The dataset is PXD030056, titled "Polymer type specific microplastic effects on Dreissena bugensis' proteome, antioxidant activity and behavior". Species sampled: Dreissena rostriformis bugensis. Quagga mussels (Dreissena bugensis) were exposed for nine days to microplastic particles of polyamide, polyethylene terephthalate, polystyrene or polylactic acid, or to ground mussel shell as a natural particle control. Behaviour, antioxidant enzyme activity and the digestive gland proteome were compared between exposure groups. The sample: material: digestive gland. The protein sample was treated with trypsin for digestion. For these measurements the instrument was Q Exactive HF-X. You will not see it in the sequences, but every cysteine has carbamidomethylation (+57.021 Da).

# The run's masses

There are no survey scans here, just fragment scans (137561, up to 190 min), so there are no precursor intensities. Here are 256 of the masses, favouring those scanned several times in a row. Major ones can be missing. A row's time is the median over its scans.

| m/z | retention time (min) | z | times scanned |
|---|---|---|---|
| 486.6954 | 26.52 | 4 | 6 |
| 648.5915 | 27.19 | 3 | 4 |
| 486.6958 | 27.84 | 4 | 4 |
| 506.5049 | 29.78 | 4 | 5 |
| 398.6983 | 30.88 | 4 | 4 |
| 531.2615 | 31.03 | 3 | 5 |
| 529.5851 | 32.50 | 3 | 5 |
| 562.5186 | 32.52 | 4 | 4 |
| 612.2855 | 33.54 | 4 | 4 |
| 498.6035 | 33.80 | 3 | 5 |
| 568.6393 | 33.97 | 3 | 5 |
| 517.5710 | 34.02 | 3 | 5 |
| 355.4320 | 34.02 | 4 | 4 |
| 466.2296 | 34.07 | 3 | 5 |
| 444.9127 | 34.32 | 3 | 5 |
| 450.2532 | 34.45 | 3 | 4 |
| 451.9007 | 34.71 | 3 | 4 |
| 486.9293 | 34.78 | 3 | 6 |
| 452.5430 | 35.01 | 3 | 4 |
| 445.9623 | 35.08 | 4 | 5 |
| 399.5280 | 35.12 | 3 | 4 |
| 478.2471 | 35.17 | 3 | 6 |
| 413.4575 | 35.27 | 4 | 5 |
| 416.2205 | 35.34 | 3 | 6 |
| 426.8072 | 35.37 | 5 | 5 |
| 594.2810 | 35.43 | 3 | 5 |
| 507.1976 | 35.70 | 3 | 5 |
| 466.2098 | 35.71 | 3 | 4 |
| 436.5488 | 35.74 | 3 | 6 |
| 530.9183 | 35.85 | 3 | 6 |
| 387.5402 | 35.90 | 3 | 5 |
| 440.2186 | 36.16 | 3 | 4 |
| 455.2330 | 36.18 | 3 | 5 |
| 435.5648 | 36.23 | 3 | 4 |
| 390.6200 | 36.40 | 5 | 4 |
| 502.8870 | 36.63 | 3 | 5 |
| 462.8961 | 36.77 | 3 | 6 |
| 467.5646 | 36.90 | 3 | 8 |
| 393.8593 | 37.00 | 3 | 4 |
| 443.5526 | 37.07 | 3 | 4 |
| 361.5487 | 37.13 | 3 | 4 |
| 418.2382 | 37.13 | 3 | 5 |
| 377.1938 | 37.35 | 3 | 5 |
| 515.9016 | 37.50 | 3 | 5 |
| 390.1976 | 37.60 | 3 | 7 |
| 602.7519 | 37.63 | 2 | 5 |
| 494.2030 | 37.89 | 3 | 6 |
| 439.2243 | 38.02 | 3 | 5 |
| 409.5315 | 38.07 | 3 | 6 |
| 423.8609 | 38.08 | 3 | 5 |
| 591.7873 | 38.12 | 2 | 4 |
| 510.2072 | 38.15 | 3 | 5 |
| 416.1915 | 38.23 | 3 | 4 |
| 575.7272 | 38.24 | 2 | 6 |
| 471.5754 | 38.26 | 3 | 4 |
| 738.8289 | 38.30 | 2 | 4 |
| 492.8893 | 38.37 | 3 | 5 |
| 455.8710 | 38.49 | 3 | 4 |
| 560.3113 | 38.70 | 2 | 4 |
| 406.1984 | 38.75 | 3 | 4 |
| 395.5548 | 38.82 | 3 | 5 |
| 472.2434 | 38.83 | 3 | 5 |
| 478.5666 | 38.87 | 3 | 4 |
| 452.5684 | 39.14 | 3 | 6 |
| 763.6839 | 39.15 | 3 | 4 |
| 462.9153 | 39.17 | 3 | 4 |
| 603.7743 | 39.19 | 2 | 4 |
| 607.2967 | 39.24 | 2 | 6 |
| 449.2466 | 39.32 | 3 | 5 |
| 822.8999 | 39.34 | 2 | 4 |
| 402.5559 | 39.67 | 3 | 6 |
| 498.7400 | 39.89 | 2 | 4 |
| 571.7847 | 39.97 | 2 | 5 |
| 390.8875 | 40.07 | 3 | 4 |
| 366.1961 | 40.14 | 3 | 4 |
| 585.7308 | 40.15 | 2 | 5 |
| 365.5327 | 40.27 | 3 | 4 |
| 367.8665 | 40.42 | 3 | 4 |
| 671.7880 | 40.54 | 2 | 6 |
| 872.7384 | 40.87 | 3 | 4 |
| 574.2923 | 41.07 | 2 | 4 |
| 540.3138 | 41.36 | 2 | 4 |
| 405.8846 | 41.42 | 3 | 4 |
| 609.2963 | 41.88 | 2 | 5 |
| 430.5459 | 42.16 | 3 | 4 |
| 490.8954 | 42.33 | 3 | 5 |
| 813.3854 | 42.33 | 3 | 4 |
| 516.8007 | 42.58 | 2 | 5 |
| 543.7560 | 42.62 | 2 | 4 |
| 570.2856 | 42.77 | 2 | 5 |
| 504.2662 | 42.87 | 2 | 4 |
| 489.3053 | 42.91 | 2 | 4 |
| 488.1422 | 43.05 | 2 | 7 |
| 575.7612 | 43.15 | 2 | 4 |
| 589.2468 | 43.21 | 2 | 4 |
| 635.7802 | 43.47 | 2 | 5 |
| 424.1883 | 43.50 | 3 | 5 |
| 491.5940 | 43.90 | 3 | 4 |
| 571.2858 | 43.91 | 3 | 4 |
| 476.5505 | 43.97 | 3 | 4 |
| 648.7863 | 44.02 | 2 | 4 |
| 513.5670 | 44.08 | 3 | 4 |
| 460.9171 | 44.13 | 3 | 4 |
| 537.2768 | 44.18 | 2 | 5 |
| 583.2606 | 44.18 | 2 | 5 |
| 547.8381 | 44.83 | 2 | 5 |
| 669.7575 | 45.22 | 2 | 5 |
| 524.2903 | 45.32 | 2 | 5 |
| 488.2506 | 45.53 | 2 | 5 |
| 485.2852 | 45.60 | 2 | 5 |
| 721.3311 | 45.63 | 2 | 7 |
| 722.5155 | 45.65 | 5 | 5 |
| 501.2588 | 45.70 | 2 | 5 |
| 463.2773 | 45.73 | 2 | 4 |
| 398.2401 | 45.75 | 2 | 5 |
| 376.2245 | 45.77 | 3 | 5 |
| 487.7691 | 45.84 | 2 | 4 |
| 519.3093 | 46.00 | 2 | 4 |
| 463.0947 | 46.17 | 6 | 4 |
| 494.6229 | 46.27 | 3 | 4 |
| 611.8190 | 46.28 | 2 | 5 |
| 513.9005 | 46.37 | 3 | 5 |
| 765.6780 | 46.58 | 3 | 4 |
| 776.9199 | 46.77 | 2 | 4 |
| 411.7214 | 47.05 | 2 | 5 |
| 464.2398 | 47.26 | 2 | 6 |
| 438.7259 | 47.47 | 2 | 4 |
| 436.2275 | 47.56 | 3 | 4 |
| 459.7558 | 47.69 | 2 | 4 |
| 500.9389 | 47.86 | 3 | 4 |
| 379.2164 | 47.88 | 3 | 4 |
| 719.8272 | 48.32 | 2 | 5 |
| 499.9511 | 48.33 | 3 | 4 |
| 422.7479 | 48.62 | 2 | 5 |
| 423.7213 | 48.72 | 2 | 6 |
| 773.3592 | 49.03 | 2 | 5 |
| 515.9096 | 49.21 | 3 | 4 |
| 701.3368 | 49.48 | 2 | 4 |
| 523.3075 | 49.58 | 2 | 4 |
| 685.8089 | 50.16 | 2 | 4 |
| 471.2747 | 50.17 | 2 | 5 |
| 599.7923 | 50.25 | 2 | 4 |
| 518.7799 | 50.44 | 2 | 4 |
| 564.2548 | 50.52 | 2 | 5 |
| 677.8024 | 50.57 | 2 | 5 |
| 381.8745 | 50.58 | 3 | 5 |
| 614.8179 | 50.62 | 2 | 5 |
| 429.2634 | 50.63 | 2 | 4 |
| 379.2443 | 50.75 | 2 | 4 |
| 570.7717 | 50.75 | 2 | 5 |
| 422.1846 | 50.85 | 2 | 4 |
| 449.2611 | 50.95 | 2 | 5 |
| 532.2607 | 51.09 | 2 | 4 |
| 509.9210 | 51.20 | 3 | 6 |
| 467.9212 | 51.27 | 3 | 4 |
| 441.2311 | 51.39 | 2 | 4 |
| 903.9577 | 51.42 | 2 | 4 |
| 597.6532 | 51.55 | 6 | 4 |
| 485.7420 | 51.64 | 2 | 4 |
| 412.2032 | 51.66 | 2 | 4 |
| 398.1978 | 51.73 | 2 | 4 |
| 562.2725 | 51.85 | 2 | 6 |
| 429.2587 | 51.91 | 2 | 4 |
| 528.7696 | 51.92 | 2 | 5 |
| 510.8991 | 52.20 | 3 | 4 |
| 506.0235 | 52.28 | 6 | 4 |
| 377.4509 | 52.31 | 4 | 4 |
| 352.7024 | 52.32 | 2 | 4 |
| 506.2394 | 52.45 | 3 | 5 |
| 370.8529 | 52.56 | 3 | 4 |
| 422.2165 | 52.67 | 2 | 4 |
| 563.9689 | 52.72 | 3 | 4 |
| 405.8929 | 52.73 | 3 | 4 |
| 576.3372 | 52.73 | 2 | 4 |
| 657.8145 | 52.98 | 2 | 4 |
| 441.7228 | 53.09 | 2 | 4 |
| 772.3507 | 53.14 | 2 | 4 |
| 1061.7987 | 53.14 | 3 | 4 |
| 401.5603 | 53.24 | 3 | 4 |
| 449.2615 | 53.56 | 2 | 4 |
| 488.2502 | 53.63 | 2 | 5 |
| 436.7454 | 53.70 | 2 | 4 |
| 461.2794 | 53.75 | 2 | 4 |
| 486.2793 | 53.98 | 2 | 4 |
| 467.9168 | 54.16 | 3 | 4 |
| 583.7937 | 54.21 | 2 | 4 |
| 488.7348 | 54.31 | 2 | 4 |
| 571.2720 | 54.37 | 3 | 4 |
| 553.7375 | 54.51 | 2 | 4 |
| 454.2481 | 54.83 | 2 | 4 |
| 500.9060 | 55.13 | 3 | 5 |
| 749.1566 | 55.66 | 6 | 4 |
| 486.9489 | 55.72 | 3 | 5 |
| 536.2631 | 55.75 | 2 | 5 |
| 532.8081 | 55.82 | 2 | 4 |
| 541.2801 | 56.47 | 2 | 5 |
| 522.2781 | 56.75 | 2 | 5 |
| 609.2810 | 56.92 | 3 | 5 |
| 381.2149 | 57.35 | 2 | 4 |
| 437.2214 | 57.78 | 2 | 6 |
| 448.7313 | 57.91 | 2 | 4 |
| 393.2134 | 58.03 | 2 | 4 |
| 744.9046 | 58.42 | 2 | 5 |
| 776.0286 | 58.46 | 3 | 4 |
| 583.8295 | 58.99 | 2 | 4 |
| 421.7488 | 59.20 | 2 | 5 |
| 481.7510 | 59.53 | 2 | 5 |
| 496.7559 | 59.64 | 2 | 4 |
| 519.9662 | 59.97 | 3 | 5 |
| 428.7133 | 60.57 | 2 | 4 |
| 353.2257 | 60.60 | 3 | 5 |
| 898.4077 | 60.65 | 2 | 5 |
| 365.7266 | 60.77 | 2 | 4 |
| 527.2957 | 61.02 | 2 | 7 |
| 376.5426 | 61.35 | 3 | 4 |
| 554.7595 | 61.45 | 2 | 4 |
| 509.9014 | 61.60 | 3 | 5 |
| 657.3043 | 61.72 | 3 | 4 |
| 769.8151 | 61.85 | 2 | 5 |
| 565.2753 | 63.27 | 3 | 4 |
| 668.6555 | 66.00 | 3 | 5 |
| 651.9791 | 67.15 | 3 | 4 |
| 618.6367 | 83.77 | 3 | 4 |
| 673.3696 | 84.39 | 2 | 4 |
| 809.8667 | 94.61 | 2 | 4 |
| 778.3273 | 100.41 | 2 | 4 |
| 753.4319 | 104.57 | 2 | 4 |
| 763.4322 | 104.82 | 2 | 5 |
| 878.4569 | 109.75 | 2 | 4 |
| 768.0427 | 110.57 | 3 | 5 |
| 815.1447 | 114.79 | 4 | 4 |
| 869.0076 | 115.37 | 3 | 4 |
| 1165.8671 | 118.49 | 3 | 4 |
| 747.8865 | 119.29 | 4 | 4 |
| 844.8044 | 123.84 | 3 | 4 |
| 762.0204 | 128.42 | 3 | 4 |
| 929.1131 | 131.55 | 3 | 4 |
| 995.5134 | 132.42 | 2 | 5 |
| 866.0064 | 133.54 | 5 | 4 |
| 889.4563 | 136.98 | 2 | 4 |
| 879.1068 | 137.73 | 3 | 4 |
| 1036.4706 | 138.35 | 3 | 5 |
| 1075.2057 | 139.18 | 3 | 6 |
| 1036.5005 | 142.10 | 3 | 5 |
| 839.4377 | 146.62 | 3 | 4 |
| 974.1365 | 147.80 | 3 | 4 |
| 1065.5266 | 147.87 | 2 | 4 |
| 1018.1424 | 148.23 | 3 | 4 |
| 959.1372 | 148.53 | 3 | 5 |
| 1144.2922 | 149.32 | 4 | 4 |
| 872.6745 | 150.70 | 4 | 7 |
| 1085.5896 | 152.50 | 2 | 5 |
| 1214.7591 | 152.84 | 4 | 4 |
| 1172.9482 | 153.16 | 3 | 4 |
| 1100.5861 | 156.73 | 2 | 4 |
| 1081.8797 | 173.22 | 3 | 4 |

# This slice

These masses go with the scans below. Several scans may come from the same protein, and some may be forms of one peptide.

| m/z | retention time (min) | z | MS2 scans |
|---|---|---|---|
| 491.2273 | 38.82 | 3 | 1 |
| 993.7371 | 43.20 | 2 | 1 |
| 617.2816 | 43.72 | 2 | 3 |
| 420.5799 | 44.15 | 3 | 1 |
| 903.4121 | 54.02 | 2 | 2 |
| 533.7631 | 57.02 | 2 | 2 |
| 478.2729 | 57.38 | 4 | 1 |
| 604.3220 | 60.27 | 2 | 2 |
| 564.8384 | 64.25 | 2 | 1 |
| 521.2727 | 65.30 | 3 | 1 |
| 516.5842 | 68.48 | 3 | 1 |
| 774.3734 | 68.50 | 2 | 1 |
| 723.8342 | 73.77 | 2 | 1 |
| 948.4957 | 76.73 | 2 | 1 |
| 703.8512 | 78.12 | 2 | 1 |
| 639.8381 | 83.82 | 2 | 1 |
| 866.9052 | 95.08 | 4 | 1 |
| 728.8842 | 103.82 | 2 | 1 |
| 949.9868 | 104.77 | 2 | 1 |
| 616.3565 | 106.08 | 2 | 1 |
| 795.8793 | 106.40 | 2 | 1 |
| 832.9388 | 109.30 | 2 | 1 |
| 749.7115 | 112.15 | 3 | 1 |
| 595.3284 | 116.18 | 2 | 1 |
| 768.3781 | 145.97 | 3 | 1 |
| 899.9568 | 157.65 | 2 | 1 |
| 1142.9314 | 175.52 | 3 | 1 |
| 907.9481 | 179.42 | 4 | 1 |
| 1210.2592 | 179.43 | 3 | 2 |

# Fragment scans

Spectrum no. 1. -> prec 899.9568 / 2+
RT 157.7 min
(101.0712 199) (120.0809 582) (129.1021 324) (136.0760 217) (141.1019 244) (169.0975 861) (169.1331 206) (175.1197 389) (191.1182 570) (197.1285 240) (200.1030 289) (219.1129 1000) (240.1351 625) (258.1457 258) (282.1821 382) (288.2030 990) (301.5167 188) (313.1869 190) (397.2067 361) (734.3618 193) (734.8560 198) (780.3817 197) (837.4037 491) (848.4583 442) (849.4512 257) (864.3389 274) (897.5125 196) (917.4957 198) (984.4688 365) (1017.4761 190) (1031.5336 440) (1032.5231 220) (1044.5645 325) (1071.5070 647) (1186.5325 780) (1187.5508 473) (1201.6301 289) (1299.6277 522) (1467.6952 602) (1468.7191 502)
Matched peaks: y1 +R = 175.1197, y2 +L = 288.2030, y6 = 780.3817, y7 +G = 837.4037, y8 +F = 984.4688, y9 +S = 1071.5070, y10 +D = 1186.5325, y11 +I = 1299.6277, y13 +PA = 1467.6952, y13^2 = 734.3618, b2 +AF = 219.1129, a2 = 191.1182, internal-PA-28 = 141.1019, internal-PA = 169.0975, internal-LPA = 282.1821, internal-PAID = 397.2067, imm(F) = 120.0809
Match: AFLPAIDSFGFETDLR
Estimated probability: 99%
From: Uncharacterized protein (DPMN_062785, A0A9D4HKH0, Dreissena polymorpha)

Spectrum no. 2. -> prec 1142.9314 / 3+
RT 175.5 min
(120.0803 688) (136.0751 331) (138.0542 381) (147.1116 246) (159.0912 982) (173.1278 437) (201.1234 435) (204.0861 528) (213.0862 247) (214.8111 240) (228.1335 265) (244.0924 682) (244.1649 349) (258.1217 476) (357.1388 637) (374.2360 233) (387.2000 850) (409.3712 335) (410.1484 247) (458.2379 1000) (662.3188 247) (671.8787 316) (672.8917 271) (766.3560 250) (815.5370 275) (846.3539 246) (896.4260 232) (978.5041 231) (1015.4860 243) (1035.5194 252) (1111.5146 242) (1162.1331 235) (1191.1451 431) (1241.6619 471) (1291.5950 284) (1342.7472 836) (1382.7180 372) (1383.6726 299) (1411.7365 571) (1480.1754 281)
Matched peaks: y1 +K = 147.1116, y4 +GAV = 374.2360, y5^2 +L = 244.1649, y8 +KSL = 815.5370, y13 = 1342.7472, y13^2 = 671.8787, y23^2 = 1191.1451, y24^2 +T = 1241.6619, y28^2 = 1411.7365, b2 +SI = 201.1234, b3 +W = 387.2000, b4 +A = 458.2379, b6 +FG = 662.3188, a2 = 173.1278, internal-PD = 213.0862, internal-GAV = 228.1335, internal-WA = 258.1217, imm(F) = 120.0803, imm(W) = 159.0912
Match: SIWAFGPDATGPN(+0.98)ILVDDTLPSEVDKSLLGAVK
Estimated probability: 65%
Other contenders: SIWAFGPDATGPNILVDDTLPSEVDKSLLGAVK selected as M+1 (prob. 20%)
The extra dalton could be deamidation or an isotope peak.
From: Uncharacterized protein (DPMN_062785, A0A9D4HKH0, Dreissena polymorpha)

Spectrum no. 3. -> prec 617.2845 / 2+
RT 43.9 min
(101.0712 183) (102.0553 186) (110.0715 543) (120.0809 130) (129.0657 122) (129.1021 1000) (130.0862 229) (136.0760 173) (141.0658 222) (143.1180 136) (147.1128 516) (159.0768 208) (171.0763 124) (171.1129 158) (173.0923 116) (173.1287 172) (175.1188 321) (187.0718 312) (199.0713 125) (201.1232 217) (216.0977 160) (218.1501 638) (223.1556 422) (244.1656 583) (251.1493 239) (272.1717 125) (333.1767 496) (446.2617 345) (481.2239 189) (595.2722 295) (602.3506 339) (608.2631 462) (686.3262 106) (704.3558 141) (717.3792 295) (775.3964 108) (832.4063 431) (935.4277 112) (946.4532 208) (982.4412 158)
Matched peaks: y1 +K = 147.1128, y2 +A = 218.1501, y3 +D = 333.1767, y4 +I = 446.2617, y6 +GV = 602.3506, y7 +D = 717.3792, y8 +D = 832.4063, y9 +N = 946.4532, b2 +AD = 187.0718, y1-18 = 129.1021, y1-17 = 130.0862, y2-17 = 201.1232, a2 = 159.0768
Match: ADTNDDGVIDAK
Estimated probability: 99%
From: EF-hand domain-containing protein (DPMN_150469, A0A9D4FJD7, Dreissena polymorpha)

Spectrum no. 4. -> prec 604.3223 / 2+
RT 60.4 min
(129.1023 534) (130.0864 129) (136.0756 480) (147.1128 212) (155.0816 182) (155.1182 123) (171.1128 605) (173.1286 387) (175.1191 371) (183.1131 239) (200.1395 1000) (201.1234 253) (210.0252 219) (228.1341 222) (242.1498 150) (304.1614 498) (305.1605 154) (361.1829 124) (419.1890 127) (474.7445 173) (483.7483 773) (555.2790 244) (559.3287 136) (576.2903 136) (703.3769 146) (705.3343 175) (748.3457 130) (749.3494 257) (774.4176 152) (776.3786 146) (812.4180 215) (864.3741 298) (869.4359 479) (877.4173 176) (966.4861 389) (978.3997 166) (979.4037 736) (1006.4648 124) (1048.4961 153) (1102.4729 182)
Matched peaks: y1 +K = 147.1128, y5 = 555.2790, y8 +SGI = 812.4180, y9 +G = 869.4359, y10 +P = 966.4861, y10^2 = 483.7483, b2 +LG = 171.1128, b3 +A = 242.1498, y1-18 = 129.1023, y1-17 = 130.0864, y2-18 = 200.1395, y2-17 = 201.1234, y10-18^2 = 474.7445, imm(Y) = 136.0756
Match: LGAPGSGIYSSAK
Estimated probability: 99%
From: Ketoreductase domain-containing protein (DPMN_094668, A0A9D4L6I1, Dreissena polymorpha)

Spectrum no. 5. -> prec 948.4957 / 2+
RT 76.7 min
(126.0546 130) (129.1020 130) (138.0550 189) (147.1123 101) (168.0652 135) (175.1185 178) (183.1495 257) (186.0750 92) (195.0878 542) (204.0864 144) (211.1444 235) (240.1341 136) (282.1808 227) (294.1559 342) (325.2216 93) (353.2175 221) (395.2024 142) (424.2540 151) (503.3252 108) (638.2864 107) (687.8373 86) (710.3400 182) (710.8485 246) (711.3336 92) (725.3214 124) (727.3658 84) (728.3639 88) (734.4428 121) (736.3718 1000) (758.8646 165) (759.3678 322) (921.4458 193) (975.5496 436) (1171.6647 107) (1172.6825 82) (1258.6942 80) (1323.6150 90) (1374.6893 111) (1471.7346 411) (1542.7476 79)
Matched peaks: y1 +K = 147.1123, y6 = 734.4428, y9 +PGS = 975.5496, y11 +PV = 1171.6647, y12 +S = 1258.6942, b2 +GH = 195.0878, b3 +V = 294.1559, b4 +T = 395.2024, b6 +QD = 638.2864, b7 +S = 725.3214, b9 +PV = 921.4458, y1-18 = 129.1020, b15-18^2 = 759.3678
Match: GHVTQDSPVPGSPLYTIK
Estimated probability: 90%
From: Uncharacterized protein (DPMN_062785, A0A9D4HKH0, Dreissena polymorpha)

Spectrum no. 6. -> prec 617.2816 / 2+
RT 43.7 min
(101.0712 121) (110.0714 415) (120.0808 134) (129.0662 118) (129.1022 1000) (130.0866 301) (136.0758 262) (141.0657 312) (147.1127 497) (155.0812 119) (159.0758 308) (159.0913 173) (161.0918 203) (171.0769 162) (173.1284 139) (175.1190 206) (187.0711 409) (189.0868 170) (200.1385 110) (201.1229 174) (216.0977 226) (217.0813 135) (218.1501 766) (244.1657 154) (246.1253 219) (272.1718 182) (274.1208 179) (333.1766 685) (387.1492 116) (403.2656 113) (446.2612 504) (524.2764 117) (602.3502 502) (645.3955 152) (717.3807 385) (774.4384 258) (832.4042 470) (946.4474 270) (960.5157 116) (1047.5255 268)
The same precursor as scan 3 and at about the same time. Recurring here: scan 3's y1, y2, y3, y4, y6, y7, y8 and y9.
Matched peaks: y1 +K = 147.1127, y2 +A = 218.1501, y3 +D = 333.1766, y4 +I = 446.2612, y6 +GV = 602.3502, y7 +D = 717.3807, y8 +D = 832.4042, y9 +N = 946.4474, b2 +AD = 187.0711, y1-18 = 129.1022, y1-17 = 130.0866, y2-18 = 200.1385, y2-17 = 201.1229, a2 = 159.0758, internal-DT-28 = 189.0868, internal-TN = 216.0977, internal-DT = 217.0813, internal-DDGV = 387.1492
Match: ADTNDDGVIDAK
Estimated probability: 99%
From: EF-hand domain-containing protein (DPMN_150469, A0A9D4FJD7, Dreissena polymorpha)

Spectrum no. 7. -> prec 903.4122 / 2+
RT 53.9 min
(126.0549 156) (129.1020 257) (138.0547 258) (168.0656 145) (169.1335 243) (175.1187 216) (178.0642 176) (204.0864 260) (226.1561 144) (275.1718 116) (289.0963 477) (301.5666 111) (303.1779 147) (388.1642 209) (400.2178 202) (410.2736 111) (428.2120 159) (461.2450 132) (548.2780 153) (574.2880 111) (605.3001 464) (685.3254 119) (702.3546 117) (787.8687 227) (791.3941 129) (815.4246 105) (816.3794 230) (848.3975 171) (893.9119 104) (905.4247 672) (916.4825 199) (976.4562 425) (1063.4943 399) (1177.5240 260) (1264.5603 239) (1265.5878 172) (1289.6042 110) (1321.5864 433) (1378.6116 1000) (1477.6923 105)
Matched peaks: y1 +R = 175.1187, y2 +Q = 303.1779, y4 +GT = 461.2450, y5 +S = 548.2780, y6 +G = 605.3001, y8 +GW = 848.3975, y9 +G = 905.4247, y10 +A = 976.4562, y11 +S = 1063.4943, y12 +N = 1177.5240, y13 +S = 1264.5603, y14 +G = 1321.5864, y15 +G = 1378.6116, y16 +V = 1477.6923, y17^2 +P = 787.8687, y18^2 +G = 816.3794, b5 = 428.2120, a5 = 400.2178, internal-GWGS = 388.1642
Match: SSGPVGGSNSAGGWGSGTQR
Estimated probability: 99%
From: Uncharacterized protein (DPMN_025240, A0A9D4RBN7, Dreissena polymorpha)

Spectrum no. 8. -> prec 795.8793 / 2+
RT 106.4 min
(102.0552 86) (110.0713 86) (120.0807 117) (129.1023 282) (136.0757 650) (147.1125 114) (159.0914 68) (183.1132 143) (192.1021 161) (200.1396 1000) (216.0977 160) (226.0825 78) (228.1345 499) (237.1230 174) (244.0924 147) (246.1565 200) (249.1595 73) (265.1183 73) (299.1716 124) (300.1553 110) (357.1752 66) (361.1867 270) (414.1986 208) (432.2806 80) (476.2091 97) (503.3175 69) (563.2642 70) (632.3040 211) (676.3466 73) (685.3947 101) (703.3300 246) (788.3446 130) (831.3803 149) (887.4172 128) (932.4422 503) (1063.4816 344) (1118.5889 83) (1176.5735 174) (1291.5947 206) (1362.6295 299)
Matched peaks: y2 +RA = 246.1565, y3 +D = 361.1867, y4 +D = 476.2091, y6 +GV = 632.3040, y7 +A = 703.3300, y9 +TQ = 932.4422, y10 +M = 1063.4816, y11 +L = 1176.5735, y12 +D = 1291.5947, y13 +A = 1362.6295, b2 +NI = 228.1345, b3 +A = 299.1716, b4 +D = 414.1986, a2 = 200.1396, internal-IAD = 300.1553
Match: NIADLMTQAGVDDRA selected as M+1
Estimated probability: 99%
From: Heat shock factor-binding protein 1 (DPMN_140410, A0A9D4G7J8, Dreissena polymorpha)

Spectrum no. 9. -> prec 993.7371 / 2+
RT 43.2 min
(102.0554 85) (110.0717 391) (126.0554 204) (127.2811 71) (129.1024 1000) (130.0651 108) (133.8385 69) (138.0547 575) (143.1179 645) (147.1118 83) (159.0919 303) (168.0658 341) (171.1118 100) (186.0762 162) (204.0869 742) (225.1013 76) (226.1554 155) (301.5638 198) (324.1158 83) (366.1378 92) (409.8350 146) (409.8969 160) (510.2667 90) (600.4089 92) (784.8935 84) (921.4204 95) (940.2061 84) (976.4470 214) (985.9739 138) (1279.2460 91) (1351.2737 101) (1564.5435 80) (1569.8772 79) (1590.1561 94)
Matched peaks: no assignments
Match: unknown

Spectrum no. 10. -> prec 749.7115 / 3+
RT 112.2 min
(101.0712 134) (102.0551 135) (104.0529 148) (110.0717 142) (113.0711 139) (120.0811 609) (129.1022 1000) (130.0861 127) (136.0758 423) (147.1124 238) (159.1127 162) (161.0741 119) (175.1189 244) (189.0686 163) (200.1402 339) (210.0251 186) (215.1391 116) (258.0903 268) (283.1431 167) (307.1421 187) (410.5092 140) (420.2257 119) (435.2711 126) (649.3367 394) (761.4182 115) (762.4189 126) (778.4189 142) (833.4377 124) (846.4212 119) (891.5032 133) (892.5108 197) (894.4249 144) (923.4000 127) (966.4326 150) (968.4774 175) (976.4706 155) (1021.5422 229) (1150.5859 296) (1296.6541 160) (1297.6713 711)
Matched peaks: y1 +K = 147.1124, y2 +C = 307.1421, y3 +L = 420.2257, y5 +TQ = 649.3367, y6 +I = 762.4189, y13 = 1297.6713, b2 +GM = 189.0686, y1-18 = 129.1022, y1-17 = 130.0861, b3-18 = 258.0903, a2 = 161.0741, imm(Q) = 101.0712, imm(M) = 104.0529, imm(H) = 110.0717, imm(F) = 120.0811
Match: GMSVFAQNIGGGVGHAITQLCK selected as M+2
Estimated probability: 80%
Other contenders: GMSVFAQN(+0.98)IGGGVGHAITQLCK selected as M+1 (prob. 5%)
The extra dalton could be deamidation or an isotope peak.
From: Enoyl reductase (ER) domain-containing protein (DPMN_169938, A0A9D4DW58, Dreissena polymorpha)

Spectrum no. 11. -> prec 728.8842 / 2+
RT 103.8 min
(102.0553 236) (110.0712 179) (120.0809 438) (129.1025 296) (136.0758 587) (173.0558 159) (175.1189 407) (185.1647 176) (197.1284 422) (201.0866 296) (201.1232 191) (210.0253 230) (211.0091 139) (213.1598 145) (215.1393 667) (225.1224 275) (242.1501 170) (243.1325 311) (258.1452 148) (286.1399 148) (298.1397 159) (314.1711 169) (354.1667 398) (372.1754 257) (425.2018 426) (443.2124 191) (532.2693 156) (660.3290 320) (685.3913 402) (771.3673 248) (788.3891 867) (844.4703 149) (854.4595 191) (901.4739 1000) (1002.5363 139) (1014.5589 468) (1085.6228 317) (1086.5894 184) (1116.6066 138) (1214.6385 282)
Matched peaks: y1 +R = 175.1189, y4 +EVE = 532.2693, y5 +Q = 660.3290, y6 +Q = 788.3891, y7 +I = 901.4739, y8 +L = 1014.5589, y10 +EA = 1214.6385, b2 +EL = 243.1325, b3 +E = 372.1754, b4 +A = 443.2124, y6-17 = 771.3673, b2-18 = 225.1224, b3-18 = 354.1667, b4-18 = 425.2018, a1 = 102.0553, a2 = 215.1393, internal-EA = 201.0866, internal-IQ = 242.1501, internal-LEA = 314.1711
Match: ELEALIQQEVER
Estimated probability: 99%
From: Cilia- and flagella-associated protein 53 (DPMN_107686, A0A9D4K7H8, Dreissena polymorpha)

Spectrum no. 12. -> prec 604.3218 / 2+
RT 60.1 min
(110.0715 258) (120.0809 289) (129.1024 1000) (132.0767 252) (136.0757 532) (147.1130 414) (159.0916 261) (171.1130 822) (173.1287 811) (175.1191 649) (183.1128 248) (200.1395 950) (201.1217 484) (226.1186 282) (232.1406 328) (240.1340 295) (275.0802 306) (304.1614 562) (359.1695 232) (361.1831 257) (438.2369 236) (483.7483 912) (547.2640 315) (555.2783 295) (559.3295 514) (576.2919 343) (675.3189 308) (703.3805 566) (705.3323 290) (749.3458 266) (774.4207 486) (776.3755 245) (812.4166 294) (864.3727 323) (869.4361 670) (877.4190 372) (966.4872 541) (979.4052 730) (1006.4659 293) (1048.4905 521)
Same precursor as scan 4 and at about the same time. Shared peaks include scan 4's b2, y1, y5, y8, y9, y10 and y10^2.
Matched peaks: y1 +K = 147.1130, y5 = 555.2783, y8 +SGI = 812.4166, y9 +G = 869.4361, y10 +P = 966.4872, y10^2 = 483.7483, b2 +LG = 171.1130, y1-18 = 129.1024, y2-18 = 200.1395, y2-17 = 201.1217, internal-GAP = 226.1186, imm(Y) = 136.0757
Match: LGAPGSGIYSSAK
Estimated probability: 99%
From: Ketoreductase domain-containing protein (DPMN_094668, A0A9D4L6I1, Dreissena polymorpha)

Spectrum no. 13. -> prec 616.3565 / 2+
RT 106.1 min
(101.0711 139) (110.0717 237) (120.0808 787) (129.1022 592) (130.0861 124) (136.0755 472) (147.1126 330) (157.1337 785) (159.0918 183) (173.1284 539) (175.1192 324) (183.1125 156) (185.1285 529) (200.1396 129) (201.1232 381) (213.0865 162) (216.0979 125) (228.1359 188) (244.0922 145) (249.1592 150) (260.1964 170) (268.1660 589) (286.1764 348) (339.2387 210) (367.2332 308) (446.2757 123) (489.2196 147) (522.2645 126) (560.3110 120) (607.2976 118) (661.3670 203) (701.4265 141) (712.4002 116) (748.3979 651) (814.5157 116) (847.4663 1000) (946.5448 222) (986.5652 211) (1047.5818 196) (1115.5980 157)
Matched peaks: y1 +K = 147.1126, y2 +L = 260.1964, y3 +W = 446.2757, y5 +TN = 661.3670, y6 +S = 748.3979, y7 +V = 847.4663, y9 +TV = 1047.5818, b2 +AL = 185.1285, b3 +T = 286.1764, y1-18 = 129.1022, y1-17 = 130.0861, b3-18 = 268.1660, b4-18 = 367.2332, a2 = 157.1337, internal-TV-28 = 173.1284, internal-TV-18 = 183.1125, internal-TV = 201.1232, internal-TN = 216.0979, imm(W) = 159.0918
Match: ALTVVSTNWLK
Estimated probability: 99%
From: Uncharacterized protein (DPMN_058240, A0A9D4C1S0, Dreissena polymorpha)

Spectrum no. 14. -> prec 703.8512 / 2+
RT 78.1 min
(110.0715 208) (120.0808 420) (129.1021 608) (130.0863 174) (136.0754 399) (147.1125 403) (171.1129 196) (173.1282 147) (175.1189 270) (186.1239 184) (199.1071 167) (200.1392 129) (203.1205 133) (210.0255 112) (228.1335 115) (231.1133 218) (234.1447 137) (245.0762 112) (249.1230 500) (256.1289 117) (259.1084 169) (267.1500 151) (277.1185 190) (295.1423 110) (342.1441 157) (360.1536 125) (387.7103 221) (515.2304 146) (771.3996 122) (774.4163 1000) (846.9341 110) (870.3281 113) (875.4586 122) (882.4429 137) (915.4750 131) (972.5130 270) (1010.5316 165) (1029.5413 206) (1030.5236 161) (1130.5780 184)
Matched peaks: y1 +K = 147.1125, y7 = 774.4163, y7^2 = 387.7103, y8 +T = 875.4586, y9 +P = 972.5130, y10 +G = 1029.5413, y11 +T = 1130.5780, b2 +EF = 277.1185, y1-18 = 129.1021, y1-17 = 130.0863, b2-18 = 259.1084, b3-18 = 360.1536, a2 = 249.1230, internal-VA = 171.1129, internal-PT = 199.1071, internal-TGP = 256.1289, imm(F) = 120.0808
Match: EFTGPTPCSVAIK
Estimated probability: 99%
From: Cilia- and flagella-associated protein 53 (DPMN_107686, A0A9D4K7H8, Dreissena polymorpha)

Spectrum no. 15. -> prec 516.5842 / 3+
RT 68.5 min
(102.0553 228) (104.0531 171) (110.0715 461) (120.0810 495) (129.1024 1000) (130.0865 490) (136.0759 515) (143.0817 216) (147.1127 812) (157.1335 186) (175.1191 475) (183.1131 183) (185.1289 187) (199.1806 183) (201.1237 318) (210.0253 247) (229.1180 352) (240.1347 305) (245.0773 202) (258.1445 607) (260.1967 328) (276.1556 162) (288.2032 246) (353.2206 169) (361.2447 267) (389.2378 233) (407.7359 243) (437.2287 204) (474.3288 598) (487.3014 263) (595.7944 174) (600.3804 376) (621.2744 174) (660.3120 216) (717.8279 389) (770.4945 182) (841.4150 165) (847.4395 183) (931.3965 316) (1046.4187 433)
Matched peaks: y1 +K = 147.1127, y2 +E = 276.1556, y3 +L = 389.2378, y10^2 = 595.7944, y11^2 +E = 660.3120, y12^2 +D = 717.8279, b2 +ID = 229.1180, y1-18 = 129.1024, y1-17 = 130.0865, y2-18 = 258.1445, a2 = 201.1237, imm(E) = 102.0553, imm(M) = 104.0531
Match: IDEMGNRIDDLEK
Estimated probability: 99%
From: Heat shock factor-binding protein 1 (DPMN_140410, A0A9D4G7J8, Dreissena polymorpha)

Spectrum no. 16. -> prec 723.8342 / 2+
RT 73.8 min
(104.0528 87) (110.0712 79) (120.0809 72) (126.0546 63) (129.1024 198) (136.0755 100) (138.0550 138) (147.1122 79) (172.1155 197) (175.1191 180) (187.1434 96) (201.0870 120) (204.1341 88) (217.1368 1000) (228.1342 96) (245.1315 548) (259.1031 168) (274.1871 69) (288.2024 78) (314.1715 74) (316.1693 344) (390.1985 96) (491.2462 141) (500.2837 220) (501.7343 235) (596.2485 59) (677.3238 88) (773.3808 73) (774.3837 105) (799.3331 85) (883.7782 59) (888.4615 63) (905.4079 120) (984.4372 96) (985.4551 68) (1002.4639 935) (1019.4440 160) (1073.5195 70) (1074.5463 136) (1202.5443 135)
Matched peaks: y1 +K = 147.1122, y2 +G = 204.1341, y4 +GE = 390.1985, y5 +T = 491.2462, y6 +W = 677.3238, y9 +GGN = 905.4079, y10 +P = 1002.4639, y10^2 = 501.7343, y12 +AE = 1202.5443, b2 +MI = 245.1315, b3 +A = 316.1693, y1-18 = 129.1024, a2 = 217.1368, internal-AE = 201.0870, internal-IAE = 314.1715, imm(M) = 104.0528
Match: MIAEPGGNWTGEGK
Estimated probability: 99%
From: GRAM domain-containing protein (DPMN_032363, A0A9D4M4V3, Dreissena polymorpha)

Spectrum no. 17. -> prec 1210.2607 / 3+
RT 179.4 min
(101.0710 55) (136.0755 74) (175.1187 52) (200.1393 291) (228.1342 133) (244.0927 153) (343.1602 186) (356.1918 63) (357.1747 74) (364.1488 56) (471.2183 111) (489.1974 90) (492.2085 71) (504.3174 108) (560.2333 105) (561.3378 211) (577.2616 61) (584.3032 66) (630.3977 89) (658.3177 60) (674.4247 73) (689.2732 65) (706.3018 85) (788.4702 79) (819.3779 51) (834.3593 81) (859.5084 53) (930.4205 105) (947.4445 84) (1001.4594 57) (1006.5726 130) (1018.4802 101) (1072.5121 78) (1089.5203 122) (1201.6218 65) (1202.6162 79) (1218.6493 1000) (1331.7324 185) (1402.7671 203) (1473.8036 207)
Matched peaks: y1 +R = 175.1187, y5 = 630.3977, b2 +NI = 228.1342, b3 +Q = 356.1918, b4 +D = 471.2183, b5 +L = 584.3032, a2 = 200.1393, imm(Q) = 101.0710
Match: NIQDLTSFVQNLLQQM(+15.99)QDKFQNM(+15.99)SDQIITR
Estimated probability: 60%
From: Heat shock factor-binding protein 1 (DPMN_140410, A0A9D4G7J8, Dreissena polymorpha), if the peptide is right
Another precursor seems to contribute: QDVYAEQLAGIPEFANLGPLFK/2 at m/z 1210.62, with b2 = 244.0927, b3 = 343.1602, y4 = 504.3174, y5 = 561.3378, b5 = 577.2616, y6 = 674.4247, b6 = 706.3018, y7 = 788.4702, b7 = 834.3593, y8 = 859.5084, b8 = 947.4445, y9 = 1006.5726, b9 = 1018.4802, y13 = 1402.7671, y14 = 1473.8036

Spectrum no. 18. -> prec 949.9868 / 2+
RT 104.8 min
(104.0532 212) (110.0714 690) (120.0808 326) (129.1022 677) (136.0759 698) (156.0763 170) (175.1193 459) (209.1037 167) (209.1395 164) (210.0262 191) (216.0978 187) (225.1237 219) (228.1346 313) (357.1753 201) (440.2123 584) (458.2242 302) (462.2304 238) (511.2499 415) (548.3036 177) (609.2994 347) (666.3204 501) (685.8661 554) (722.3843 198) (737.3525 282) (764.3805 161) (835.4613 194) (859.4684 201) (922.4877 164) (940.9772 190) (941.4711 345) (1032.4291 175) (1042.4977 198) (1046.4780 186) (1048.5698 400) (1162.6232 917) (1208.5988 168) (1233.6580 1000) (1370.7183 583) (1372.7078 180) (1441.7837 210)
Matched peaks: y1 +R = 175.1193, y4 +TGE = 462.2304, y5 +F = 609.2994, y6 +I = 722.3843, y7 +L = 835.4613, y10 +GGV = 1048.5698, y11 +N = 1162.6232, y12 +A = 1233.6580, y13 +H = 1370.7183, y13^2 = 685.8661, b3 +(+42.01)-SIN = 357.1753, b4 +T = 458.2242, b6 +AH = 666.3204, b7 +A = 737.3525, b2-18 = 225.1237, b4-18 = 440.2123, b5-18 = 511.2499, prec-18^2 = 940.9772, prec-17^2 = 941.4711, internal-AH = 209.1037, internal-NT = 216.0978, internal-IN = 228.1346, imm(H) = 110.0714, imm(F) = 120.0808
Match: (+42.01)-SINTAHANGGVLIFTGER
Estimated probability: 99%
From: GRAM domain-containing protein (DPMN_032363, A0A9D4M4V3, Dreissena polymorpha)

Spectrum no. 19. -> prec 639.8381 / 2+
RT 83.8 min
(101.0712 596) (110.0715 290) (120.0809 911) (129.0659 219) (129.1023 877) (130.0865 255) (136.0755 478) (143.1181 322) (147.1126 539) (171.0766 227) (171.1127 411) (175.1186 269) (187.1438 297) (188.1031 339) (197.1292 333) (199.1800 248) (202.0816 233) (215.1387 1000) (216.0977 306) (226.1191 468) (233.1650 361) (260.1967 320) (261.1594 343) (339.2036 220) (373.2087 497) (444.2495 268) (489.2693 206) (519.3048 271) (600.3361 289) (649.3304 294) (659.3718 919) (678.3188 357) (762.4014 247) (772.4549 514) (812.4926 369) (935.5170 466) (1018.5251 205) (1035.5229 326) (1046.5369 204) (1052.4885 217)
Matched peaks: y1 +K = 147.1126, y2 +L = 260.1967, y4 +ND = 489.2693, y6 +GL = 659.3718, y7 +I = 772.4549, y8 +Y = 935.5170, b2 +NT = 216.0977, y1-18 = 129.1023, y1-17 = 130.0865, a2 = 188.1031, imm(Q) = 101.0712, imm(Y) = 136.0755
Match: NTQYIGLNDLK
Estimated probability: 99%
From: Cilia- and flagella-associated protein 53 (DPMN_107686, A0A9D4K7H8, Dreissena polymorpha)
Another precursor seems to contribute: GLAPQLVGVAPEK/2 at m/z 639.87, with b2 = 171.1127, b4 = 339.2036, y3 = 373.2087, y6 = 600.3361, y8 = 812.4926

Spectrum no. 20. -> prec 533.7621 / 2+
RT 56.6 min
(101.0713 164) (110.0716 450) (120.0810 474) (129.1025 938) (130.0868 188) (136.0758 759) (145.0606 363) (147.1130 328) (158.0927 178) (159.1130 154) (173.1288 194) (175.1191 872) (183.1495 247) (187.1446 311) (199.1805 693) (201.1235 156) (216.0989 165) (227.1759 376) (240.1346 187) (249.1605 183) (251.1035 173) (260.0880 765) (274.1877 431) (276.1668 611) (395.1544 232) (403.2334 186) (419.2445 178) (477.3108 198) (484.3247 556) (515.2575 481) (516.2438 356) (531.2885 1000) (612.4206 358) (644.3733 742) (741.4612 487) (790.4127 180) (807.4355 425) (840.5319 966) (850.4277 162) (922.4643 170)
Matched peaks: y1 +R = 175.1191, y2 +V = 274.1877, y3 +E = 403.2334, y4 +Q = 531.2885, y5 +I = 644.3733, y6 +Y = 807.4355, y7 +D = 922.4643, b2 +SG = 145.0606, b3 +D = 260.0880, y1-17 = 158.0927, y6-17 = 790.4127, imm(Q) = 101.0713, imm(Y) = 136.0758
Match: SGDYIQEVR
Estimated probability: 99%
From: Enoyl reductase (ER) domain-containing protein (DPMN_169938, A0A9D4DW58, Dreissena polymorpha)

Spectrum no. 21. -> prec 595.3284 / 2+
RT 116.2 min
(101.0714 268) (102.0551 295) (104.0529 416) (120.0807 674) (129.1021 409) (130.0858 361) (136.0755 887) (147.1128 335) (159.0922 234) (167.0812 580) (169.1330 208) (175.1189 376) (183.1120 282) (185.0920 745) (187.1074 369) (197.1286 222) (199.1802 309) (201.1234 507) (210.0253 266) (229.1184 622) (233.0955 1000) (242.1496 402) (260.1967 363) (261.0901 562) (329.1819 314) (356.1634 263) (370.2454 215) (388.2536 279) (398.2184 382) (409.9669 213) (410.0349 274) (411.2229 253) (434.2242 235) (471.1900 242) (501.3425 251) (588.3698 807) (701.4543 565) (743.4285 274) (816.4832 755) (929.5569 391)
Matched peaks: y1 +K = 147.1128, y2 +L = 260.1967, y3 +Q = 388.2536, y4 +L = 501.3425, y5 +S = 588.3698, y6 +L = 701.4543, y7 +D = 816.4832, y8 +L = 929.5569, b2 +EM = 261.0901, y1-18 = 129.1021, y1-17 = 130.0858, y3-18 = 370.2454, b3-18 = 356.1634, b4-18 = 471.1900, a1 = 102.0551, a2 = 233.0955, internal-LS-18 = 183.1120, internal-LS = 201.1234, internal-LD = 229.1184, internal-LQ = 242.1496, internal-SLQ = 329.1819, imm(Q) = 101.0714, imm(M) = 104.0529
Match: EMLDLSLQLK
Estimated probability: 99%
From: Cilia- and flagella-associated protein 53 (DPMN_107686, A0A9D4K7H8, Dreissena polymorpha)

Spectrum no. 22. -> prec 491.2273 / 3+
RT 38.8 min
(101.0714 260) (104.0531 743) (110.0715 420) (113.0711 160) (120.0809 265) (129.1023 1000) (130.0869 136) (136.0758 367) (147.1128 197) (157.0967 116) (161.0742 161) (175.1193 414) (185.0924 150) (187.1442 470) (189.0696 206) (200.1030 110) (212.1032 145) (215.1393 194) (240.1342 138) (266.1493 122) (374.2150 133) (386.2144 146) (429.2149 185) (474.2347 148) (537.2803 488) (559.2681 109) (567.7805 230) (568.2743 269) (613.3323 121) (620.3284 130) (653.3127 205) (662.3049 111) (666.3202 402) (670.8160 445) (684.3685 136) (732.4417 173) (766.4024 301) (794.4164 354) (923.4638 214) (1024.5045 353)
Matched peaks: y1 +R = 175.1193, y3 +QA = 374.2150, y4 +Y = 537.2803, y5 +E = 666.3202, y6 +K = 794.4164, y7 +E = 923.4638, y8 +T = 1024.5045, y11^2 +GMQ = 670.8160, b2 +MG = 189.0696, y9-18^2 = 567.7805, y9-17^2 = 568.2743, y11-17^2 = 662.3049, a2 = 161.0742, internal-QA = 200.1030, imm(Q) = 101.0714, imm(M) = 104.0531, imm(Y) = 136.0758
Match: MGMQTEKEYQAR
Estimated probability: 99%
From: Cilia- and flagella-associated protein 53 (DPMN_107686, A0A9D4K7H8, Dreissena polymorpha)

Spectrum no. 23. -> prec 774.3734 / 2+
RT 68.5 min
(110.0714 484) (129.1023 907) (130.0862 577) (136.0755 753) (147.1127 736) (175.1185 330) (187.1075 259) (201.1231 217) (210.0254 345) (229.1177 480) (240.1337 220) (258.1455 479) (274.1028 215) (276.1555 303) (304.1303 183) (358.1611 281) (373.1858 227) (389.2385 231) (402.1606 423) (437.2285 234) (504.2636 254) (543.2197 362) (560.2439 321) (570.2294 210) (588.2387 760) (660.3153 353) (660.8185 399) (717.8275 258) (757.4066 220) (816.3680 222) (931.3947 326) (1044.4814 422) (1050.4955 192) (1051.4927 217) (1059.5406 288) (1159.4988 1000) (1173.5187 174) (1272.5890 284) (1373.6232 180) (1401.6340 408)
The same neutral mass as scan 15, at another charge and at about the same time. Shared peaks include that scan's b2, y1, y2, y3, y11^2 and y12^2.
Matched peaks: y1 +K = 147.1127, y2 +E = 276.1555, y3 +L = 389.2385, y4 +D = 504.2636, y9 = 1059.5406, y11^2 +EM = 660.3153, y12^2 +D = 717.8275, b2 +ID = 229.1177, b3 +E = 358.1611, b7 = 816.3680, b9 +ID = 1044.4814, b10 +D = 1159.4988, b11 +L = 1272.5890, b12 +E = 1401.6340, y1-18 = 129.1023, y1-17 = 130.0862, y2-18 = 258.1455, a2 = 201.1231, y11^2 iso1 = 660.8185
Match: IDEMGNRIDDLEK
Estimated probability: 99%
From: Heat shock factor-binding protein 1 (DPMN_140410, A0A9D4G7J8, Dreissena polymorpha)

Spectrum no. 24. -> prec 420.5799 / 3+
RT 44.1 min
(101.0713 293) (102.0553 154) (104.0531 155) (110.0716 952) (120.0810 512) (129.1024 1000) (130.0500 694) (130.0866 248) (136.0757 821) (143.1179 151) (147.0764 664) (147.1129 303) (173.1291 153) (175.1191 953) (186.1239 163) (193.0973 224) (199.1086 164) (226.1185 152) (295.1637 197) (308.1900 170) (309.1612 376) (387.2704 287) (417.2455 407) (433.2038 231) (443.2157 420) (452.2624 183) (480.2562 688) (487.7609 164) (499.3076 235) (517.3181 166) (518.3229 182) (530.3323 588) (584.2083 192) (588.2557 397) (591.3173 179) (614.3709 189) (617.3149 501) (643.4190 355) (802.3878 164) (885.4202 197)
Matched peaks: y1 +R = 175.1191, y3 +LE = 417.2455, y4 +I = 530.3323, y5 +L = 643.4190, b4 = 480.2562, b5 +H = 617.3149, b5^2 = 309.1612, a4 = 452.2624, imm(E) = 102.0553, imm(H) = 110.0716
Match: RPPEHLILER
Estimated probability: 99%
From: Cilia- and flagella-associated protein 53 (DPMN_107686, A0A9D4K7H8, Dreissena polymorpha)

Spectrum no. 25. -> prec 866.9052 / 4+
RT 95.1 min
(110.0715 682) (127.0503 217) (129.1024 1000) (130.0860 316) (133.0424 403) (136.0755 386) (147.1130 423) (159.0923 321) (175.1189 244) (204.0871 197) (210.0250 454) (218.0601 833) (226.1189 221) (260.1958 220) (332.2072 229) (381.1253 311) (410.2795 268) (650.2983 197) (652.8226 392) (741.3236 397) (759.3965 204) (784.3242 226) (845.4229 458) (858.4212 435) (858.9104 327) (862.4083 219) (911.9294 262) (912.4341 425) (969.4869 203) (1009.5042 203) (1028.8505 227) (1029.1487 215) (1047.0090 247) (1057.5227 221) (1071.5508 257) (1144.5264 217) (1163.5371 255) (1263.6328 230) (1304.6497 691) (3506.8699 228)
Matched peaks: no assignments
Match: no confident match

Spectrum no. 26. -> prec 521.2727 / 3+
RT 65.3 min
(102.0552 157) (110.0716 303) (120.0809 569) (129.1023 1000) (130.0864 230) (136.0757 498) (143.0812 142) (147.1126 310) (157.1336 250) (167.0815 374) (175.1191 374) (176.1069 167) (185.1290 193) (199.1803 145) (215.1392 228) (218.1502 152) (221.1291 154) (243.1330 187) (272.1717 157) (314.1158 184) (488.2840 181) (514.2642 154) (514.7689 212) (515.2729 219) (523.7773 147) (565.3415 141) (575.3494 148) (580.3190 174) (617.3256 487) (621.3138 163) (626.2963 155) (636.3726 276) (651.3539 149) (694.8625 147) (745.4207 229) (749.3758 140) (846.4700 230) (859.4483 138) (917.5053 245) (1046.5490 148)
Matched peaks: y1 +R = 175.1191, y4 +EAL = 488.2840, y5 +E = 617.3256, y6 +K = 745.4207, y7 +T = 846.4700, y8 +A = 917.5053, y9 +E = 1046.5490, y9^2 = 523.7773, y10^2 +L = 580.3190, y12^2 +AA = 651.3539, y9-18^2 = 514.7689, b3-17 = 314.1158, b6-18 = 626.2963, imm(E) = 102.0552, y9-18^2 iso1 = 515.2729
Match: QMAALEATKEEALR selected as M+1
Estimated probability: 99%
From: Cilia- and flagella-associated protein 53 (DPMN_107686, A0A9D4K7H8, Dreissena polymorpha)

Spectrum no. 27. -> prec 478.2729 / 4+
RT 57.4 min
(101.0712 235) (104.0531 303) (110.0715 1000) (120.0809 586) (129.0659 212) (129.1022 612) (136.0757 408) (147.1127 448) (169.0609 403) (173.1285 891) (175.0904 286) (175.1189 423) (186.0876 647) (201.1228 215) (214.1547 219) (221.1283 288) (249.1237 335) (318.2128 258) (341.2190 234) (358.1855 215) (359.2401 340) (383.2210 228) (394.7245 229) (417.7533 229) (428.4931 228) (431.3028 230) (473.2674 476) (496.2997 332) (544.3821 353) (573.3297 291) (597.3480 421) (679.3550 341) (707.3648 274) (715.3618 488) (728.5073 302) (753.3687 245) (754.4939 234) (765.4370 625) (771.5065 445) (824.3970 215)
Matched peaks: y1 +R = 175.1189, y3 +LA = 359.2401, y4 +H = 496.2997, y5 +T = 597.3480, y7 +PA = 765.4370, y7^2 = 383.2210, b2 +SI = 201.1228, b10^2 = 573.3297, a2 = 173.1285, imm(Q) = 101.0712, imm(H) = 110.0715
Match: SIHIRPLEAQPATHLAR
Estimated probability: 90%
From: Uncharacterized protein (DPMN_062785, A0A9D4HKH0, Dreissena polymorpha)

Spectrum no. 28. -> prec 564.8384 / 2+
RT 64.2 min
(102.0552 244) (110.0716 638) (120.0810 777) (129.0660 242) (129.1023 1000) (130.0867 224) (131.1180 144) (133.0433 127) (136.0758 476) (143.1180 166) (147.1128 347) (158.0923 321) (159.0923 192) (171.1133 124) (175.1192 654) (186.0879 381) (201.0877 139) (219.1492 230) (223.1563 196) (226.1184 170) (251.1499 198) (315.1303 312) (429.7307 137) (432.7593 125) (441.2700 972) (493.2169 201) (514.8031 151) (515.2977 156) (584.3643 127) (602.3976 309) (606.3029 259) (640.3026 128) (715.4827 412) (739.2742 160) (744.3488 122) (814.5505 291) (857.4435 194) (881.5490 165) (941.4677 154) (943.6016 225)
Matched peaks: y1 +K = 147.1128, y5 = 602.3976, y6 +L = 715.4827, y7 +V = 814.5505, y8 +E = 943.6016, b2 +NA = 186.0879, b3 +E = 315.1303, y1-18 = 129.1023, y1-17 = 130.0867, a2 = 158.0923, imm(E) = 102.0552
Match: NAEVLSVLRK
Estimated probability: 90%
From: Cilia- and flagella-associated protein 53 (DPMN_107686, A0A9D4K7H8, Dreissena polymorpha)

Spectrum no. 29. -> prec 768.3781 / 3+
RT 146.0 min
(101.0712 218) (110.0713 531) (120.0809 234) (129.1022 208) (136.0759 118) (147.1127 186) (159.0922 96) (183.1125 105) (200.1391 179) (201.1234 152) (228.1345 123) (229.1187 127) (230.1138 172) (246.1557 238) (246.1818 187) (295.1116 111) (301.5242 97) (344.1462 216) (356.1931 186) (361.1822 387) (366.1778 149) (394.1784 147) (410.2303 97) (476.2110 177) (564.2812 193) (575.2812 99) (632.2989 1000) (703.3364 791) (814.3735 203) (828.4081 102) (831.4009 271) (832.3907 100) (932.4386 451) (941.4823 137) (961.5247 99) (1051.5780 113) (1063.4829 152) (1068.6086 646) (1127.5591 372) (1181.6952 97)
Matched peaks: y2 +RA = 246.1557, y3 +D = 361.1822, y4 +D = 476.2110, y5 +V = 575.2812, y6 +G = 632.2989, y7 +A = 703.3364, y8 +Q = 831.4009, y9 +T = 932.4386, y10 +M = 1063.4829, b2 +ID = 229.1187, b3 +D = 344.1462, b7 = 828.4081, b8 +I = 941.4823, b10 +AD = 1127.5591, b10^2 = 564.2812, y8-17 = 814.3735, a2 = 201.1234, internal-NI-28 = 200.1391, internal-NI = 228.1345, internal-TQ = 230.1138, internal-QAGV = 356.1931, imm(Q) = 101.0712
Match: IDDLEKNIADLMTQAGVDDRA
Estimated probability: 99%
From: Heat shock factor-binding protein 1 (DPMN_140410, A0A9D4G7J8, Dreissena polymorpha)

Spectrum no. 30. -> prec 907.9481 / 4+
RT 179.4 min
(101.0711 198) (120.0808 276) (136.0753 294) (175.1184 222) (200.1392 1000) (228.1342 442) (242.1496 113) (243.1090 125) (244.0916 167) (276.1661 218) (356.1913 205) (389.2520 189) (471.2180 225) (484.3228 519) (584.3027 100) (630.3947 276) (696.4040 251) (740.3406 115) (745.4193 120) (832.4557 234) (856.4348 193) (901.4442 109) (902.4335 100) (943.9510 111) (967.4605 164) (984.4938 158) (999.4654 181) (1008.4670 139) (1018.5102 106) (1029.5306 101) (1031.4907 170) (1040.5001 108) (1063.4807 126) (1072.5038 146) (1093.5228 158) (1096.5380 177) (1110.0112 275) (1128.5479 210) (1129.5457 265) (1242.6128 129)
Matched peaks: y1 +R = 175.1184, y2 +T = 276.1661, y3 +I = 389.2520, y5 +QI = 630.3947, y6 +D = 745.4193, y7 +S = 832.4557, y9 +NM(+15.99) = 1093.5228, y15^2 = 943.9510, y18^2 +LQQ = 1128.5479, b2 +NI = 228.1342, b3 +Q = 356.1913, b4 +D = 471.2180, b5 +L = 584.3027, b9 = 1018.5102, y4-18 = 484.3228, y9-64 = 1029.5306, y16-17^2 = 999.4654, y17-17^2 = 1063.4807, y18-64^2 = 1096.5380, b8-18 = 901.4442, b8-17 = 902.4335, b10-17 = 1129.5457, b11-18 = 1242.6128, a2 = 200.1392, internal-IQ = 242.1496, internal-QN = 243.1090, internal-QD = 244.0916, imm(Q) = 101.0711, imm(F) = 120.0808
Match: NIQDLTSFVQNLLQQM(+15.99)QDKFQNM(+15.99)SDQIITR
Estimated probability: 90%
From: Heat shock factor-binding protein 1 (DPMN_140410, A0A9D4G7J8, Dreissena polymorpha)

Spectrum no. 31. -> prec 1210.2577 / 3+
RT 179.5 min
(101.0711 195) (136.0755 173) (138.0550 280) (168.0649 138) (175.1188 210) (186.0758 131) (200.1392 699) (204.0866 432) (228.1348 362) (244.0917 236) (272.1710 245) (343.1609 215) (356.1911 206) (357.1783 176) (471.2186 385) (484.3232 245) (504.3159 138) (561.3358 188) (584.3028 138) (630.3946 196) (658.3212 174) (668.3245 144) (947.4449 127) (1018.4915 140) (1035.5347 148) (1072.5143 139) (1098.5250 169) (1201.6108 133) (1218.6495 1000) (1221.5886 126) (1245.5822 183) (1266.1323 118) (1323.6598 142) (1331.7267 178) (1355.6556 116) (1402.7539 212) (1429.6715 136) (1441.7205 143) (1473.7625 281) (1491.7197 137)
Same neutral mass as scan 30, at another charge and at about the same time. The peaks in common include scan 30's b2, b3, b4, b5, y1 and y5.
Matched peaks: y1 +R = 175.1188, y5 = 630.3946, y10 = 1221.5886, y22^2 = 1355.6556, b2 +NI = 228.1348, b3 +Q = 356.1911, b4 +D = 471.2186, b5 +L = 584.3028, y4-18 = 484.3232, y22-64^2 = 1323.6598, b6-17 = 668.3245, a2 = 200.1392, internal-IQD = 357.1783, imm(Q) = 101.0711
Match: NIQDLTSFVQNLLQQM(+15.99)QDKFQNM(+15.99)SDQIITR
Estimated probability: 90%
From: Heat shock factor-binding protein 1 (DPMN_140410, A0A9D4G7J8, Dreissena polymorpha)
Another precursor seems to contribute: QDVYAEQLAGIPEFANLGPLFK/2 at m/z 1210.62, with b2 = 244.0917, b3 = 343.1609, y4 = 504.3159, y5 = 561.3358, b8 = 947.4449

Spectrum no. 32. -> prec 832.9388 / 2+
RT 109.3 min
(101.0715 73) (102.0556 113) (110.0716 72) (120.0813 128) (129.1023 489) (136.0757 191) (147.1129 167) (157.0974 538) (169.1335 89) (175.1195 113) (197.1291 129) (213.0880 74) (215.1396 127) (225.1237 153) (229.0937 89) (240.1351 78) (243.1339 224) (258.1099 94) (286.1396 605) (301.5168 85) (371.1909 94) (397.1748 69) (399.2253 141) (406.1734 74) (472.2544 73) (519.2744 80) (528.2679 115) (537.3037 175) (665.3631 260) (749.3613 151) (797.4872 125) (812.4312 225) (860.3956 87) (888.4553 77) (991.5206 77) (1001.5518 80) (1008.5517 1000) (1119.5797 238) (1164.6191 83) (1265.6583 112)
Matched peaks: y1 +K = 147.1129, y4 +NYI = 537.3037, y6 +GA = 665.3631, y7 +F = 812.4312, y9 +PV = 1008.5517, y11 +EQ = 1265.6583, b2 +GV = 157.0974, b3 +E = 286.1396, b4 +L = 399.2253, b5 +E = 528.2679, y9-17 = 991.5206, y10-17 = 1119.5797, a2 = 129.1023, internal-PV-28 = 169.1335, internal-PV = 197.1291, internal-EL-28 = 215.1396, internal-EL-18 = 225.1237, internal-EL = 243.1339, internal-EQ = 258.1099, internal-LEQ = 371.1909, internal-GANY = 406.1734, internal-QPVF = 472.2544, imm(Q) = 101.0715, imm(E) = 102.0556, imm(F) = 120.0813, imm(Y) = 136.0757
Match: GVELEQPVFGANYIK selected as M+1
Estimated probability: 99%
From: GRAM domain-containing protein (DPMN_032363, A0A9D4M4V3, Dreissena polymorpha)

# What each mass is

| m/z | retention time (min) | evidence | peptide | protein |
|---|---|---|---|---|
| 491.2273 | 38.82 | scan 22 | MGMQTEKEYQAR | Cilia- and flagella-associated protein 53 (A0A9D4K7H8) |
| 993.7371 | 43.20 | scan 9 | no label | - |
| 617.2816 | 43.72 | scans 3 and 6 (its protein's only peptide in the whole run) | ADTNDDGVIDAK | EF-hand domain-containing protein (A0A9D4FJD7) (rests on one peptide) |
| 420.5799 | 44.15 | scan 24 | RPPEHLILER | Cilia- and flagella-associated protein 53 (A0A9D4K7H8) |
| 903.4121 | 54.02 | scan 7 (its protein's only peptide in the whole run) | SSGPVGGSNSAGGWGSGTQR | Uncharacterized protein (A0A9D4RBN7) (rests on one peptide) |
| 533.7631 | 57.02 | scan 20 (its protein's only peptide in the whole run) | SGDYIQEVR | Enoyl reductase (ER) domain-containing protein (A0A9D4DW58) (rests on one peptide) |
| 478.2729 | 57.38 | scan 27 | SIHIRPLEAQPATHLAR | Uncharacterized protein (A0A9D4HKH0) |
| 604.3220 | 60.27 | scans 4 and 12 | LGAPGSGIYSSAK | Ketoreductase domain-containing protein (A0A9D4L6I1) |
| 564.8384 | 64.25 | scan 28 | NAEVLSVLRK | Cilia- and flagella-associated protein 53 (A0A9D4K7H8) |
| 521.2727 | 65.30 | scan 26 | QMAALEATKEEALR selected as M+1 | Cilia- and flagella-associated protein 53 (A0A9D4K7H8) |
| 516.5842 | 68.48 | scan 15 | IDEMGNRIDDLEK | Heat shock factor-binding protein 1 (A0A9D4G7J8) |
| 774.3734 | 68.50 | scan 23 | IDEMGNRIDDLEK | Heat shock factor-binding protein 1 (A0A9D4G7J8) |
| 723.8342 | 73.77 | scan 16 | MIAEPGGNWTGEGK | GRAM domain-containing protein (A0A9D4M4V3) |
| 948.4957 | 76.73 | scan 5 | GHVTQDSPVPGSPLYTIK | Uncharacterized protein (A0A9D4HKH0) |
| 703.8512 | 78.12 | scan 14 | EFTGPTPCSVAIK | Cilia- and flagella-associated protein 53 (A0A9D4K7H8) |
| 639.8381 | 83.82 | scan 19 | NTQYIGLNDLK | Cilia- and flagella-associated protein 53 (A0A9D4K7H8) |
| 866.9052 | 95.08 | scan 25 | no label | - |
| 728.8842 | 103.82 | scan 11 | ELEALIQQEVER | Cilia- and flagella-associated protein 53 (A0A9D4K7H8) |
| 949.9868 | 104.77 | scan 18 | (+42.01)-SINTAHANGGVLIFTGER | GRAM domain-containing protein (A0A9D4M4V3) |
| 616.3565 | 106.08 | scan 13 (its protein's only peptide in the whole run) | ALTVVSTNWLK | Uncharacterized protein (A0A9D4C1S0) (rests on one peptide) |
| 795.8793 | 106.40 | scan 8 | NIADLMTQAGVDDRA selected as M+1 | Heat shock factor-binding protein 1 (A0A9D4G7J8) |
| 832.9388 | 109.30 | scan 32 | GVELEQPVFGANYIK selected as M+1 | GRAM domain-containing protein (A0A9D4M4V3) |
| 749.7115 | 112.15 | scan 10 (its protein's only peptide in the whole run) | GMSVFAQNIGGGVGHAITQLCK selected as M+2 (uncertain) | Enoyl reductase (ER) domain-containing protein (A0A9D4DW58) (rests on one peptide) |
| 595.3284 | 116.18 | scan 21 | EMLDLSLQLK | Cilia- and flagella-associated protein 53 (A0A9D4K7H8) |
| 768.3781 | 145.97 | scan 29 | IDDLEKNIADLMTQAGVDDRA | Heat shock factor-binding protein 1 (A0A9D4G7J8) |
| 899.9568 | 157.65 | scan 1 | AFLPAIDSFGFETDLR | Uncharacterized protein (A0A9D4HKH0) |
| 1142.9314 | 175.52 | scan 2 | SIWAFGPDATGPN(+0.98)ILVDDTLPSEVDKSLLGAVK (uncertain) | Uncharacterized protein (A0A9D4HKH0) |
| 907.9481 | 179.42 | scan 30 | NIQDLTSFVQNLLQQM(+15.99)QDKFQNM(+15.99)SDQIITR | Heat shock factor-binding protein 1 (A0A9D4G7J8) |
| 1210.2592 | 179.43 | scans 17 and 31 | NIQDLTSFVQNLLQQM(+15.99)QDKFQNM(+15.99)SDQIITR | Heat shock factor-binding protein 1 (A0A9D4G7J8) |

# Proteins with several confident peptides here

- Scans 1, 2, 5 and 27: 4 peptides of Uncharacterized protein (DPMN_062785, A0A9D4HKH0, Dreissena polymorpha). These scans cover residues 79-111, 203-236 and 263-279 of its 320 residues.
- Scans 8, 15, 23, 29, 30 and 31: 4 peptides of Heat shock factor-binding protein 1 (DPMN_140410, A0A9D4G7J8, Dreissena polymorpha). These scans cover residues 54-111 of its 111 residues. Scan 17 may belong here too.
- Scans 10 and 20: 2 peptides of Enoyl reductase (ER) domain-containing protein (DPMN_169938, A0A9D4DW58, Dreissena polymorpha). These scans cover residues 160-181 and 211-219 of its 399 residues.
- Scans 11, 14, 19, 21, 22, 24, 26 and 28: 8 peptides of Cilia- and flagella-associated protein 53 (DPMN_107686, A0A9D4K7H8, Dreissena polymorpha). These scans cover residues 12-24, 31-40, 53-63, 227-250, 286-295, 359-370 and 475-486 of its 511 residues.
- Scans 16, 18 and 32: 3 peptides of GRAM domain-containing protein (DPMN_032363, A0A9D4M4V3, Dreissena polymorpha). These scans cover residues 2-19, 77-91 and 94-107 of its 253 residues.